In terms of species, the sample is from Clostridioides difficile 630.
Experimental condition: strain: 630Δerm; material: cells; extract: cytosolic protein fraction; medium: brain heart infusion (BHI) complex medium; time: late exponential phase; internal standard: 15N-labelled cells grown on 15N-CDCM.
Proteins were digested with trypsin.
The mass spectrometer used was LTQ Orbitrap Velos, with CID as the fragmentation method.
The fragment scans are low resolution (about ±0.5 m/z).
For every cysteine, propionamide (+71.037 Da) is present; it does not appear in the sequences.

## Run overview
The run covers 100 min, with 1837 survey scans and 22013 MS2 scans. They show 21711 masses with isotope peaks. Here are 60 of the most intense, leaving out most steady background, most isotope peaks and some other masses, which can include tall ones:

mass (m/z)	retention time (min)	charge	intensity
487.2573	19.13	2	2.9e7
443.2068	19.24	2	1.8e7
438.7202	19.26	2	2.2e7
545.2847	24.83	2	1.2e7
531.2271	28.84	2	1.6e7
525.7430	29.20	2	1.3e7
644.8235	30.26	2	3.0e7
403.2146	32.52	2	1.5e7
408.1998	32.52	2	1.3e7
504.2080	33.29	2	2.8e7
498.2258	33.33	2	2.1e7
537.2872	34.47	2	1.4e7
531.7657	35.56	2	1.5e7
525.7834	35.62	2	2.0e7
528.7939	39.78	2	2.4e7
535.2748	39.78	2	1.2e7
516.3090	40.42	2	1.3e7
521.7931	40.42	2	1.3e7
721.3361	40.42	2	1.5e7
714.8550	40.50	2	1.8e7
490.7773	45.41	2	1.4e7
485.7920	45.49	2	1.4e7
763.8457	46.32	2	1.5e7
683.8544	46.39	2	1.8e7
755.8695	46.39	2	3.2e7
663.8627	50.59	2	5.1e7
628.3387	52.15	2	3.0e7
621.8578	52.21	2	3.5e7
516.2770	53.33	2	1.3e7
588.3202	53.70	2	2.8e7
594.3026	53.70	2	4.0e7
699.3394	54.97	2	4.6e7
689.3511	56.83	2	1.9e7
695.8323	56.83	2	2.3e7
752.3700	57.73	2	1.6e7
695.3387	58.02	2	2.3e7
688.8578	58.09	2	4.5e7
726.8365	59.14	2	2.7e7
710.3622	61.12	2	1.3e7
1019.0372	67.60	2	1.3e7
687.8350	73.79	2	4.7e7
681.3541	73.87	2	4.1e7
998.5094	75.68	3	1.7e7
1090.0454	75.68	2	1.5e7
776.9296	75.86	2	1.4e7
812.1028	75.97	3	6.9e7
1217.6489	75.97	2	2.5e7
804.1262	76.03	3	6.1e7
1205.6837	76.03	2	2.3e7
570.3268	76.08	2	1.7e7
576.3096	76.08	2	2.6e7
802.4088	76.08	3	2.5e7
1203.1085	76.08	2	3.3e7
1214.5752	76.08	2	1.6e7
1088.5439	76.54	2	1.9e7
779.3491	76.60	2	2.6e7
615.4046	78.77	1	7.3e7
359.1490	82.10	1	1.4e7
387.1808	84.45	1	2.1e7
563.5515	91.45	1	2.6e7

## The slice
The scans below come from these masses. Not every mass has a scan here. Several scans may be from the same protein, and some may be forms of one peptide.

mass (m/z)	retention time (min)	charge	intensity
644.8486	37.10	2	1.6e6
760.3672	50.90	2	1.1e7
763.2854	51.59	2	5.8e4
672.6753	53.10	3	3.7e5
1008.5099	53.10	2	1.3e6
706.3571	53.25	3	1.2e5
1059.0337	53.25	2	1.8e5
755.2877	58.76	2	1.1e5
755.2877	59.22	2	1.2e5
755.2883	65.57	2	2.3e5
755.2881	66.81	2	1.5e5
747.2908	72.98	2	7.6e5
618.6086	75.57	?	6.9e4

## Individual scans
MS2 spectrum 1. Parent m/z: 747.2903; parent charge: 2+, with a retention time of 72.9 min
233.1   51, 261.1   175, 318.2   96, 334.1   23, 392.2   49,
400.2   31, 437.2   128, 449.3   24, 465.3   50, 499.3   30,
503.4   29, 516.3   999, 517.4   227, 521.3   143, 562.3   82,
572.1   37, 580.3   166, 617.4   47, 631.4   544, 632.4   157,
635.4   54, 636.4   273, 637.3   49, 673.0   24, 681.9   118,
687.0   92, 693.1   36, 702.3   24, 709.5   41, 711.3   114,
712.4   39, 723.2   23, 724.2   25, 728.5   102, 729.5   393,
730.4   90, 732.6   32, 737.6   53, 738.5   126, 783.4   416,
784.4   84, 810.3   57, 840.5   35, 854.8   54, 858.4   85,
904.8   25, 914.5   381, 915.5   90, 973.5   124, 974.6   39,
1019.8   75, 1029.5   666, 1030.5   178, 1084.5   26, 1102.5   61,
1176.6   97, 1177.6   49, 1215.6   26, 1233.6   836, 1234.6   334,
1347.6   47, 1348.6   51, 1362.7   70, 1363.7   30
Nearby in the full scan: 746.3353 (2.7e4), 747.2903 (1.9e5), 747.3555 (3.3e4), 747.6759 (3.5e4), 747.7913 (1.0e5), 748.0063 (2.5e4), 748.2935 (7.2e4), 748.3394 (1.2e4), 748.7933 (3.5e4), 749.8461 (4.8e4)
Likeliest peptide: MEGFDMFDEMNK (0.99)
Peaks accounted for: y3 at 392.2, y4 at 521.3, y5 at 636.4, y6 at 783.4, y7 at 914.5, y8 at 1029.5, y9 at 1176.6, y10 at 1233.6, y10++ at 617.4, y11 at 1362.7, y11++ at 681.9, b2 at 261.1, b3 at 318.2, b4 at 465.3, b5 at 580.3, b6 at 711.3, b7 at 858.4, b8 at 973.5, b9 at 1102.5, b11 at 1347.6, y10-H2O at 1215.6, b5-H2O at 562.3, b7-H2O at 840.5, b9-H2O at 1084.5, a2 at 233.1, a4 at 437.2, p-H2O++ at 738.5, y5 isotope at 637.3, b6 isotope at 712.4, y6 isotope at 784.4, y7 isotope at 915.5, b8 isotope at 974.6, y8 isotope at 1030.5, y9 isotope at 1177.6, y10 isotope at 1234.6, y11 isotope at 1363.7

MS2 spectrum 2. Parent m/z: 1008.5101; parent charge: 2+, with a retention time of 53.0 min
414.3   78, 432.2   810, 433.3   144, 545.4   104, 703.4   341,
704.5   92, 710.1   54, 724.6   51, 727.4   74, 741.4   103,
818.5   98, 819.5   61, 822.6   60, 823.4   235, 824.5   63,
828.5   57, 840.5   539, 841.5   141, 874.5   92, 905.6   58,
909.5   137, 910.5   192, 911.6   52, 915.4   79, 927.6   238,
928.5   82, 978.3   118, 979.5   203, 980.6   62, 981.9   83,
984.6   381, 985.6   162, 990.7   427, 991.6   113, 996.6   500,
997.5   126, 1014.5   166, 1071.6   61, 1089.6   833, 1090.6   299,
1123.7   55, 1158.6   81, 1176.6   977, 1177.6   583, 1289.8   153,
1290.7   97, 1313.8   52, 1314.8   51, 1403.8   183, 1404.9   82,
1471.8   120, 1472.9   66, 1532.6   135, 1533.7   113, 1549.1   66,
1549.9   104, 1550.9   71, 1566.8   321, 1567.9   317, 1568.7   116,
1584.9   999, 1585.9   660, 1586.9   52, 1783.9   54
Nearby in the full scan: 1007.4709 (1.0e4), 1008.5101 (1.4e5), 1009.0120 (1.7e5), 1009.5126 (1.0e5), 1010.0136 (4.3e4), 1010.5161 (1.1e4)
Likeliest peptide: AVVDVENLSSPSDGTLPTSK (0.99)
Peaks accounted for: y4 at 432.2, y5 at 545.4, y7 at 703.4, y8 at 818.5, y9 at 905.6, y11 at 1089.6, y12 at 1176.6, y13 at 1289.8, y14 at 1403.8, b7 at 727.4, b8 at 840.5, b9 at 927.6, b10 at 1014.5, b13 at 1313.8, b15 at 1471.8, b16 at 1584.9, y4-H2O at 414.3, y11-H2O at 1071.6, y12-H2O at 1158.6, b8-H2O at 822.6, b8-NH3 at 823.4, b9-H2O at 909.5, b9-NH3 at 910.5, b10-H2O at 996.6, b16-H2O at 1566.8, y4 isotope at 433.3, y7 isotope at 704.5, y8 isotope at 819.5, b8-NH3 isotope at 824.5, b8 isotope at 841.5, b9-NH3 isotope at 911.6, b9 isotope at 928.5, y11 isotope at 1090.6, y12 isotope at 1177.6, y13 isotope at 1290.7, b13 isotope at 1314.8, y14 isotope at 1404.9, b15 isotope at 1472.9, b16-H2O isotope at 1567.9, b16 isotope at 1585.9

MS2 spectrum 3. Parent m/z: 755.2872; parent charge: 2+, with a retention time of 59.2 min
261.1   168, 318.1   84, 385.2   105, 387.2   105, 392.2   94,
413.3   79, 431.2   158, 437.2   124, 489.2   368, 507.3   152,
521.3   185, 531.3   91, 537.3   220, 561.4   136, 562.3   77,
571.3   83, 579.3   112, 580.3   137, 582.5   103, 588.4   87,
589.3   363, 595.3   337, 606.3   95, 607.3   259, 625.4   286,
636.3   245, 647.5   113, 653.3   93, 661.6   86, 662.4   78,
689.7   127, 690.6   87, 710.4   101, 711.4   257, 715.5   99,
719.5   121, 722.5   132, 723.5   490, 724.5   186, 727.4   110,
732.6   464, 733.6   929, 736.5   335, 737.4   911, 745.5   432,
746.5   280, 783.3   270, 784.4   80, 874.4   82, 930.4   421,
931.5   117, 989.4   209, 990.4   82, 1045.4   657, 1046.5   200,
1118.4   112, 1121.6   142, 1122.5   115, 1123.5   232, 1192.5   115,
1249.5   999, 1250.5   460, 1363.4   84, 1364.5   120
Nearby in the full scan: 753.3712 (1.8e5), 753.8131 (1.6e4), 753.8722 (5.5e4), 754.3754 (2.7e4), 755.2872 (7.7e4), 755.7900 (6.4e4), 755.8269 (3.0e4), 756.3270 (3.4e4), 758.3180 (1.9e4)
Against scan 1, the neutral mass is about 15.99 Da heavier. Recurring here: that scan's b3, b5, y3, y4, y5 and y6. Moved by the same mass: that scan's b6 to 727.4, b7 to 874.4, b8 to 989.4, b9 to 1118.4, b11 to 1363.4.
Likeliest peptide: MEGFDM(+15.99)FDEMNK (0.99)
Peaks accounted for: y3 at 392.2, y4 at 521.3, y5 at 636.3, y6 at 783.3, y7 at 930.4, y8 at 1045.4, y9 at 1192.5, y10 at 1249.5, y10++ at 625.4, y11++ at 689.7, b3 at 318.1, b5 at 580.3, b6 at 727.4, b7 at 874.4, b8 at 989.4, b9 at 1118.4, b11 at 1363.4, a4 at 437.2, b2 or y2 at 261.1, y6 isotope at 784.4, y7 isotope at 931.5, b8 isotope at 990.4, y8 isotope at 1046.5, y10 isotope at 1250.5

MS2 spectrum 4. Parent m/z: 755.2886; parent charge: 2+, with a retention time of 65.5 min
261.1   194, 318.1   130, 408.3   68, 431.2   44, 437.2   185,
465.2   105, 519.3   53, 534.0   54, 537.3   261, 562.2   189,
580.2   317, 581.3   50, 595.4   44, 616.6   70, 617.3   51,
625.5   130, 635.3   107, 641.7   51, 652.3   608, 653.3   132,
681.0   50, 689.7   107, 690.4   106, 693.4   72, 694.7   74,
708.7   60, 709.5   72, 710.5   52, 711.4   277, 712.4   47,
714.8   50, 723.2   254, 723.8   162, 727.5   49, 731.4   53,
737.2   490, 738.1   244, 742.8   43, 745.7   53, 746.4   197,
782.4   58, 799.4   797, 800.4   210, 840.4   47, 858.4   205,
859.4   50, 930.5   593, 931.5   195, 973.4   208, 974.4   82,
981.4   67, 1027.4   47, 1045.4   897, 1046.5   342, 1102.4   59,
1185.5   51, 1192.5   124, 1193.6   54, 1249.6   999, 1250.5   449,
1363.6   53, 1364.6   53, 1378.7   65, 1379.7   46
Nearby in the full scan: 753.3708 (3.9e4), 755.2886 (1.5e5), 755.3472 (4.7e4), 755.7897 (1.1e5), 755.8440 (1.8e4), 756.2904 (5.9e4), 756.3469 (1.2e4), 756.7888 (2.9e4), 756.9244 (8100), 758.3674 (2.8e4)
The same precursor as scan 3, but 6 min later. A modification may sit on another residue here, which would move the fragments between the two sites. Recurring here: scan 3's b5, b11, y7, y8, y9, y10, y10++ and y11++.
Likeliest peptide: MEGFDMFDEM(+15.99)NK (0.99)
Peaks accounted for: y3 at 408.3, y4 at 537.3, y5 at 652.3, y6 at 799.4, y7 at 930.5, y8 at 1045.4, y9 at 1192.5, y10 at 1249.6, y10++ at 625.5, y11 at 1378.7, y11++ at 689.7, b3 at 318.1, b4 at 465.2, b5 at 580.2, b6 at 711.4, b7 at 858.4, b8 at 973.4, b9 at 1102.4, b11 at 1363.6, y4-H2O at 519.3, y5-NH3 at 635.3, y6-NH3 at 782.4, y8-H2O at 1027.4, b5-H2O at 562.2, b6-H2O at 693.4, b7-H2O at 840.4, a4 at 437.2, b2 or y2 at 261.1, p-H2O++ at 746.4, b5 isotope at 581.3, y5 isotope at 653.3, b6 isotope at 712.4, y6 isotope at 800.4, b7 isotope at 859.4, y7 isotope at 931.5, b8 isotope at 974.4, y8 isotope at 1046.5, y9 isotope at 1193.6, y10 isotope at 1250.5, b11 isotope at 1364.6, y11 isotope at 1379.7

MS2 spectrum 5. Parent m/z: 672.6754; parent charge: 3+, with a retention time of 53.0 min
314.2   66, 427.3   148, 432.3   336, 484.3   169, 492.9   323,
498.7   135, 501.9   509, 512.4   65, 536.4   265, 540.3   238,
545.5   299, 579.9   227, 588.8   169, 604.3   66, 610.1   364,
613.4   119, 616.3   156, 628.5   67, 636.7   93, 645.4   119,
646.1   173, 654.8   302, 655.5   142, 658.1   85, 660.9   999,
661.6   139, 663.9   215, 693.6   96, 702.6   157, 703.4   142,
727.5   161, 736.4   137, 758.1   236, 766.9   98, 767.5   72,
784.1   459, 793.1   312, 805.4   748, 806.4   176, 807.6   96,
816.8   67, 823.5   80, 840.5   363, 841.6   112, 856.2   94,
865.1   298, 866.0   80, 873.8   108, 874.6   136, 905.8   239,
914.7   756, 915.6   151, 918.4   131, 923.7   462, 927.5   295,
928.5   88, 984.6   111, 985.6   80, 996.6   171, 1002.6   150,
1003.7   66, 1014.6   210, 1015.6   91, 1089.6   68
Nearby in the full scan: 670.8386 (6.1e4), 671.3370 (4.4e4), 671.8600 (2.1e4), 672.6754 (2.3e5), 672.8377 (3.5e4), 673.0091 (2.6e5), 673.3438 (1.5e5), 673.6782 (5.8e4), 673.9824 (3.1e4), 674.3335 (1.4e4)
The same neutral mass as scan 2, at another charge and at about the same time. Shared peaks include that scan's b8, b9, b10, y4, y7 and y11.
Likeliest peptide: AVVDVENLSSPSDGTLPTSK (0.99)
Peaks accounted for: y4 at 432.3, y7 at 703.4, y10 at 1002.6, y10++ at 501.9, y11 at 1089.6, y12++ at 588.8, y13++ at 645.4, y14++ at 702.6, y15++ at 766.9, y16++ at 816.8, y18++ at 923.7, b5 at 484.3, b6 at 613.4, b8 at 840.5, b9 at 927.5, b10 at 1014.6, b15++ at 736.4, b16++ at 793.1, y6-H2O at 628.5, y10-H2O at 984.6, b8-NH3 at 823.5, b16-H2O++ at 784.1, y11++ or y5 at 545.5, b15-H2O++ or b7 at 727.5, b9 isotope at 928.5, y10-H2O isotope at 985.6, y10 isotope at 1003.7, b10 isotope at 1015.6

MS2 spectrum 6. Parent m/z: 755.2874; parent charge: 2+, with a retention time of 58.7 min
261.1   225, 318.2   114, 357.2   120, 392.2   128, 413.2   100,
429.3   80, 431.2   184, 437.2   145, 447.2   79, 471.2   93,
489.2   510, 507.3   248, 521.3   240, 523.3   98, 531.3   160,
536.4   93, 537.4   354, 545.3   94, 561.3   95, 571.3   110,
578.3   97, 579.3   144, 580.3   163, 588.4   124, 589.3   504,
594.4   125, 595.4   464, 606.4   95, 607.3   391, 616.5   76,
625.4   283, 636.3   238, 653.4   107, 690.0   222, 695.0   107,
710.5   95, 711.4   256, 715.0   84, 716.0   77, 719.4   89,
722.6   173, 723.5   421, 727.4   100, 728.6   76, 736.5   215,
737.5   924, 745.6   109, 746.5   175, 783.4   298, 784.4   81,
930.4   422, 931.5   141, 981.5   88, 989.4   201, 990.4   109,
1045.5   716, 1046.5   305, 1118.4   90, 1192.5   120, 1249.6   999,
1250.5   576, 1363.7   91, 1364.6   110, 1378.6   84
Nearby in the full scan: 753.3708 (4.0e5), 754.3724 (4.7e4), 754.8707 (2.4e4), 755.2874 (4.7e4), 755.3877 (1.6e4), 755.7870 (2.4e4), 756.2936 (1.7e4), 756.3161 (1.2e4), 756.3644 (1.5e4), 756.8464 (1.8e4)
The same precursor as scan 3 and at about the same time. The peaks in common include scan 3's y5, y6, y7, y8, y9, y10, y10++ and y11++.
Likeliest peptide: MEGFDM(+15.99)FDEMNK (0.99)
Peaks accounted for: y3 at 392.2, y4 at 521.3, y5 at 636.3, y6 at 783.4, y7 at 930.4, y8 at 1045.5, y8++ at 523.3, y9 at 1192.5, y10 at 1249.6, y10++ at 625.4, y11 at 1378.6, y11++ at 690.0, b3 at 318.2, b5 at 580.3, b6 at 727.4, b8 at 989.4, b9 at 1118.4, y10-H2O++ at 616.5, b4-H2O at 447.2, a4 at 437.2, b2 or y2 at 261.1, p-H2O++ at 746.5, y6 isotope at 784.4, y7 isotope at 931.5, b8 isotope at 990.4, y8 isotope at 1046.5, y10 isotope at 1250.5

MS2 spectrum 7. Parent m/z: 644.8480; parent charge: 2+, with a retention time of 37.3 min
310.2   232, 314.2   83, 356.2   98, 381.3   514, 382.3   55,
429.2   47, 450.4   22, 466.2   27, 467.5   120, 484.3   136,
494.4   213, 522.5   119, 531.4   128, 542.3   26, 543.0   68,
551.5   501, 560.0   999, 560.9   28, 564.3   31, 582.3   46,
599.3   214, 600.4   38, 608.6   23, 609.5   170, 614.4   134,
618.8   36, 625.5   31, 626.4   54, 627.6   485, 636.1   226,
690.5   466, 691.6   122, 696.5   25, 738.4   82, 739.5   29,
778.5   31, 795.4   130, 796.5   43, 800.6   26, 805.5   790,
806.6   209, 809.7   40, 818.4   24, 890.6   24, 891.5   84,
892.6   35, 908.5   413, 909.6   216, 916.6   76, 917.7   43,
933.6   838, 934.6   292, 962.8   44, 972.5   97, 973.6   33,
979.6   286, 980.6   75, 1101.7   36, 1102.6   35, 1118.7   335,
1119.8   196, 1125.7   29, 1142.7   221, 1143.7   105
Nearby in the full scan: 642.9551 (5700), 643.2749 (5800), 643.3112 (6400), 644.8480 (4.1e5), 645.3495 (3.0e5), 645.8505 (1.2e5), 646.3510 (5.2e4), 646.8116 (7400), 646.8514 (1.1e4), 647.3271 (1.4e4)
Likeliest peptide: AVGQQDPVIAYK (0.99)
Peaks accounted for: y2 at 310.2, y3 at 381.3, y4 at 494.4, y6 at 690.5, y7 at 805.5, y8 at 933.6, y8++ at 467.5, y9++ at 531.4, y10 at 1118.7, y10++ at 560.0, y11++ at 609.5, b4 at 356.2, b5 at 484.3, b6 at 599.3, b7 at 696.5, b8 at 795.4, b9 at 908.5, b10 at 979.6, b11 at 1142.7, y8-NH3 at 916.6, y9-H2O++ at 522.5, y10-NH3 at 1101.7, b5-H2O at 466.2, b6-NH3 at 582.3, b8-NH3 at 778.5, b9-H2O at 890.6, b9-NH3 at 891.5, b11-NH3 at 1125.7, p-H2O++ at 636.1, y3 isotope at 382.3, b6 isotope at 600.4, y6 isotope at 691.6, b8 isotope at 796.5, y7 isotope at 806.6, b9-NH3 isotope at 892.6, b9 isotope at 909.6, y8-NH3 isotope at 917.7, y8 isotope at 934.6, b10 isotope at 980.6, y10 isotope at 1119.8, b11 isotope at 1143.7

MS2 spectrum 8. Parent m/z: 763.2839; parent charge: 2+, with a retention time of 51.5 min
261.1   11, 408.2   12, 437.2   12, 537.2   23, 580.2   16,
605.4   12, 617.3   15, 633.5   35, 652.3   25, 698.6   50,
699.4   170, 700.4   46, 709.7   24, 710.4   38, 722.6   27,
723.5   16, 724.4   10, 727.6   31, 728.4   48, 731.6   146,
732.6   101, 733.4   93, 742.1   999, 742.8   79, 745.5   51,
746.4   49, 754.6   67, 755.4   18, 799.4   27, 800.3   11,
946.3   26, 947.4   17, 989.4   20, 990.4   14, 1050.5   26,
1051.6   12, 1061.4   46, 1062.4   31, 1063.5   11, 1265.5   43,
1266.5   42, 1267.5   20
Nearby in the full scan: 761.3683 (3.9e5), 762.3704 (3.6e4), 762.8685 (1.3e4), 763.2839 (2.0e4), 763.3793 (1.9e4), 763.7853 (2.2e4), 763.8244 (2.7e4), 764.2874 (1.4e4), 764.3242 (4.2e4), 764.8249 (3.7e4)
Relative to scan 4, this peptide measures about 15.99 Da heavier. Shared peaks include scan 4's y3, y4, y5 and y6. Shifted by that mass, divided by the ion's charge: that scan's b8 to 989.4, y7 to 946.3, y8 to 1061.4, y10++ to 633.5.
Likeliest peptide: MEGFDM(+15.99)FDEM(+15.99)NK (0.90)
Peaks accounted for: y3 at 408.2, y4 at 537.2, y5 at 652.3, y6 at 799.4, y7 at 946.3, y8 at 1061.4, y10++ at 633.5, b8 at 989.4, a6 at 699.4, y6 isotope at 800.3, y7 isotope at 947.4, b8 isotope at 990.4, y8 isotope at 1062.4

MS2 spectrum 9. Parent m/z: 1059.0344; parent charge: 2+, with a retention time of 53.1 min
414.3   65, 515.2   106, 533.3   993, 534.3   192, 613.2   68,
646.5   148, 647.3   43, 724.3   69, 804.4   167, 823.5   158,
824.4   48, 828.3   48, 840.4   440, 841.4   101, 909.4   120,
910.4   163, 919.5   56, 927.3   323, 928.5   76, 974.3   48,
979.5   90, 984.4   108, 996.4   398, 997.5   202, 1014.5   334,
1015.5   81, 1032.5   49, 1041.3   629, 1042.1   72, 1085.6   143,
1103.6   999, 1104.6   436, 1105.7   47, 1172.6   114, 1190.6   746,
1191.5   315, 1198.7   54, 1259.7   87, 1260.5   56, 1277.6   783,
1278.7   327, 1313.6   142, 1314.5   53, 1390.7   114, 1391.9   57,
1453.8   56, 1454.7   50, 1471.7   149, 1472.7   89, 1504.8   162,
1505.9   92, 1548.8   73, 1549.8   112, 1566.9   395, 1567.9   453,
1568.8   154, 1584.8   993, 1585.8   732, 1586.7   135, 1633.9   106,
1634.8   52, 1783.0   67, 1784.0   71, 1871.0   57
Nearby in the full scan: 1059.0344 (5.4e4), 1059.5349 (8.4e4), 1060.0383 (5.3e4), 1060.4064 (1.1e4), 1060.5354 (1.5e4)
Against scan 2, this peptide measures about 101.05 Da heavier. Recurring here: scan 2's b8, b9, b10, b13, b15 and b16. Moved by the same mass: scan 2's y4 to 533.3 (y5 here), y5 to 646.5 (y6 here), y7 to 804.4 (y8 here), y8 to 919.5 (y9 here), y11 to 1190.6 (y12 here).
Likeliest peptide: AVVDVENLSSPSDGTLPTSKT (0.99)
Peaks accounted for: y5 at 533.3, y6 at 646.5, y8 at 804.4, y9 at 919.5, y11 at 1103.6, y12 at 1190.6, y13 at 1277.6, y14 at 1390.7, y15 at 1504.8, y16 at 1633.9, b6 at 613.2, b8 at 840.4, b9 at 927.3, b10 at 1014.5, b12 at 1198.7, b13 at 1313.6, b15 at 1471.7, b16 at 1584.8, b18 at 1783.0, y5-H2O at 515.2, y11-H2O at 1085.6, y12-H2O at 1172.6, y13-H2O at 1259.7, b8-NH3 at 823.5, b9-H2O at 909.4, b9-NH3 at 910.4, b10-H2O at 996.4, b15-H2O at 1453.8, y5 isotope at 534.3, y6 isotope at 647.3, b8-NH3 isotope at 824.4, b8 isotope at 841.4, b9 isotope at 928.5, b10 isotope at 1015.5, y11 isotope at 1104.6, y12 isotope at 1191.5, y13 isotope at 1278.7, b13 isotope at 1314.5, y14 isotope at 1391.9, b15 isotope at 1472.7, y15 isotope at 1505.9, b16 isotope at 1585.8, y16 isotope at 1634.8, b18 isotope at 1784.0

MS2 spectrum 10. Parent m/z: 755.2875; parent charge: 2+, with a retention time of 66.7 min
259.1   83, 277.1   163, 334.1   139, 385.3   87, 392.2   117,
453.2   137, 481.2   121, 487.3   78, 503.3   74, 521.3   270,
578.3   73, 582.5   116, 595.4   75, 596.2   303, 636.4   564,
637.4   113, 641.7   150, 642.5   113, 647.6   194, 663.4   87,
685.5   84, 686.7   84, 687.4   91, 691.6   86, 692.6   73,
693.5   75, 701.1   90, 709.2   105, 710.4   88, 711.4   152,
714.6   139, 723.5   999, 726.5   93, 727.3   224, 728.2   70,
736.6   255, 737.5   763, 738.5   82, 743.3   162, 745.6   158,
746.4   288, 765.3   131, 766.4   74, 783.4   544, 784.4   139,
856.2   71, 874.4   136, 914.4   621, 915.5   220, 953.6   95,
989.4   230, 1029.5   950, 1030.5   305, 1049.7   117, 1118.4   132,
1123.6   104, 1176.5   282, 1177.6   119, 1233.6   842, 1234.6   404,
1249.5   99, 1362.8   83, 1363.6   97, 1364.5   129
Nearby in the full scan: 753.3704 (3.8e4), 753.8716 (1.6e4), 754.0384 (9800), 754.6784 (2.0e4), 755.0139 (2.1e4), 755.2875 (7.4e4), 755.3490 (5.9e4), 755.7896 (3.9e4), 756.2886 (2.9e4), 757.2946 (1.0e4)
The same precursor as scan 6, but 8 min later. A modification may sit on another residue here, which would move the fragments between the two sites. Recurring here: scan 6's b6, b8, b9, y4, y5 and y6.
Likeliest peptide: M(+15.99)EGFDMFDEMNK (0.99)
Peaks accounted for: y4 at 521.3, y5 at 636.4, y6 at 783.4, y7 at 914.4, y8 at 1029.5, y9 at 1176.5, y10 at 1233.6, b2 at 277.1, b3 at 334.1, b4 at 481.2, b5 at 596.2, b6 at 727.3, b7 at 874.4, b8 at 989.4, b9 at 1118.4, b10 at 1249.5, b11 at 1363.6, y4-H2O at 503.3, y6-H2O at 765.3, b2-H2O at 259.1, b5-H2O at 578.3, b7-H2O at 856.2, a4 at 453.2, y3 or y6++ at 392.2, p-H2O++ at 746.4, y5 isotope at 637.4, b6 isotope at 728.2, y6 isotope at 784.4, y7 isotope at 915.5, y8 isotope at 1030.5, y9 isotope at 1177.6, y10 isotope at 1234.6

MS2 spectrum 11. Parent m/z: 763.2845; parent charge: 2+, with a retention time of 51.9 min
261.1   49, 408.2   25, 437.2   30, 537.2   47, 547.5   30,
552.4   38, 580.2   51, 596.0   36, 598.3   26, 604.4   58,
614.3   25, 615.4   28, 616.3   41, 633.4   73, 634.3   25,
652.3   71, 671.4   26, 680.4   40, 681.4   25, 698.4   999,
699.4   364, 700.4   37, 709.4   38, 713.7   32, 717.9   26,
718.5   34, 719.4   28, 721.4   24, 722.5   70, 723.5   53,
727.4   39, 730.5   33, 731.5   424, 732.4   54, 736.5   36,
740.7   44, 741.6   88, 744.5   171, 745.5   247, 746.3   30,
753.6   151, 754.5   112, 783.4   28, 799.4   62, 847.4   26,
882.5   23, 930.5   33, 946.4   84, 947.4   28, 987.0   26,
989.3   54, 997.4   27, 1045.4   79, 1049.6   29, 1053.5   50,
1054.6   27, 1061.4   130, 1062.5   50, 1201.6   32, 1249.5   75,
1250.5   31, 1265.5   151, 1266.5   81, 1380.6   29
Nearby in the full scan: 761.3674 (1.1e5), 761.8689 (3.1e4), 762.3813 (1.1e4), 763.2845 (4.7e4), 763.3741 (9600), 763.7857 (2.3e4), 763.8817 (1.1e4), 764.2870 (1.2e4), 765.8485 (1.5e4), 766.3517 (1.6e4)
Same precursor as scan 8 and at about the same time. Shared peaks include scan 8's b8, y3, y4, y5, y6, y7 and y8.
Likeliest peptide: MEGFDM(+15.99)FDEM(+15.99)NK (0.98)
Peaks accounted for: y3 at 408.2, y4 at 537.2, y5 at 652.3, y6 at 799.4, y7 at 946.4, y8 at 1061.4, y10 at 1265.5, b2 at 261.1, b5 at 580.2, b8 at 989.3, a4 at 437.2, y7 isotope at 947.4, y8 isotope at 1062.5, y10 isotope at 1266.5

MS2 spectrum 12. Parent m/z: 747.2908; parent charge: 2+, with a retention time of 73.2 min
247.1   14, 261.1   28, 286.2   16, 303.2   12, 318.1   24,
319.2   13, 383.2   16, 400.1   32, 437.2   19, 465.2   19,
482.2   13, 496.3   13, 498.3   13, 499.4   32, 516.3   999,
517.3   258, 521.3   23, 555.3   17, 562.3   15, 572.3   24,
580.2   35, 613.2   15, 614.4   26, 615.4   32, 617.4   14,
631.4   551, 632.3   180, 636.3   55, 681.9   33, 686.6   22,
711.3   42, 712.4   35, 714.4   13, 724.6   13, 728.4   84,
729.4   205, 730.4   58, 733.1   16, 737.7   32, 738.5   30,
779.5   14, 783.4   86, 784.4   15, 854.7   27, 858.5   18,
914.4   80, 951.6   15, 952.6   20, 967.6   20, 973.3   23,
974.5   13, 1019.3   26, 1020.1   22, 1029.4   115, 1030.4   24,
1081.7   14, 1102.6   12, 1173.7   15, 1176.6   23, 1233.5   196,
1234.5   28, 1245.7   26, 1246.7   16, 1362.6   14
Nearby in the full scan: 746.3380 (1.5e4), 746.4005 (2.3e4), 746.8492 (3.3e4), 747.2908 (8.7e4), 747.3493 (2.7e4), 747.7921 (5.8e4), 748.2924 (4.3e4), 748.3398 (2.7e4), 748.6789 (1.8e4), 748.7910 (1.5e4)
The same precursor as scan 1 and at about the same time. Shared peaks include scan 1's y4, y5, y6, y7, y8, y9, y10 and y11++.
Likeliest peptide: MEGFDMFDEMNK (0.99)
Peaks accounted for: y4 at 521.3, y5 at 636.3, y6 at 783.4, y7 at 914.4, y8 at 1029.4, y9 at 1176.6, y10 at 1233.5, y11++ at 681.9, b3 at 318.1, b5 at 580.2, b6 at 711.3, b8 at 973.3, y6 isotope at 784.4, b8 isotope at 974.5, y8 isotope at 1030.4, y10 isotope at 1234.5

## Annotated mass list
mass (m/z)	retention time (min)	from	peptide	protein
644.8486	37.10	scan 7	AVGQQDPVIAYK	secA1
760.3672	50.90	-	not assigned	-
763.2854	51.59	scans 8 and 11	MEGFDM(+15.99)FDEM(+15.99)NK	secA1
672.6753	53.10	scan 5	AVVDVENLSSPSDGTLPTSK	secA1
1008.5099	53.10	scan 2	AVVDVENLSSPSDGTLPTSK	secA1
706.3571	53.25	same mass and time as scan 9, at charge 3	AVVDVENLSSPSDGTLPTSKT	secA1
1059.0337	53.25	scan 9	AVVDVENLSSPSDGTLPTSKT	secA1
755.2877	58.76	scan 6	MEGFDM(+15.99)FDEMNK	secA1
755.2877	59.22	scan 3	MEGFDM(+15.99)FDEMNK	secA1
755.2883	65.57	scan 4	MEGFDMFDEM(+15.99)NK	secA1
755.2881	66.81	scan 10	M(+15.99)EGFDMFDEMNK	secA1
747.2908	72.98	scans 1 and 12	MEGFDMFDEMNK	secA1
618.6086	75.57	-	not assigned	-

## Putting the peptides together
- Scans 1, 2, 3, 4, 5, 6, 7, 8, 9, 10, 11 and 12: 4 peptides of Protein translocase subunit SecA 1 (secA1, Q18CN0). These scans cover residues 798-821 and 844-864 of its 891 residues.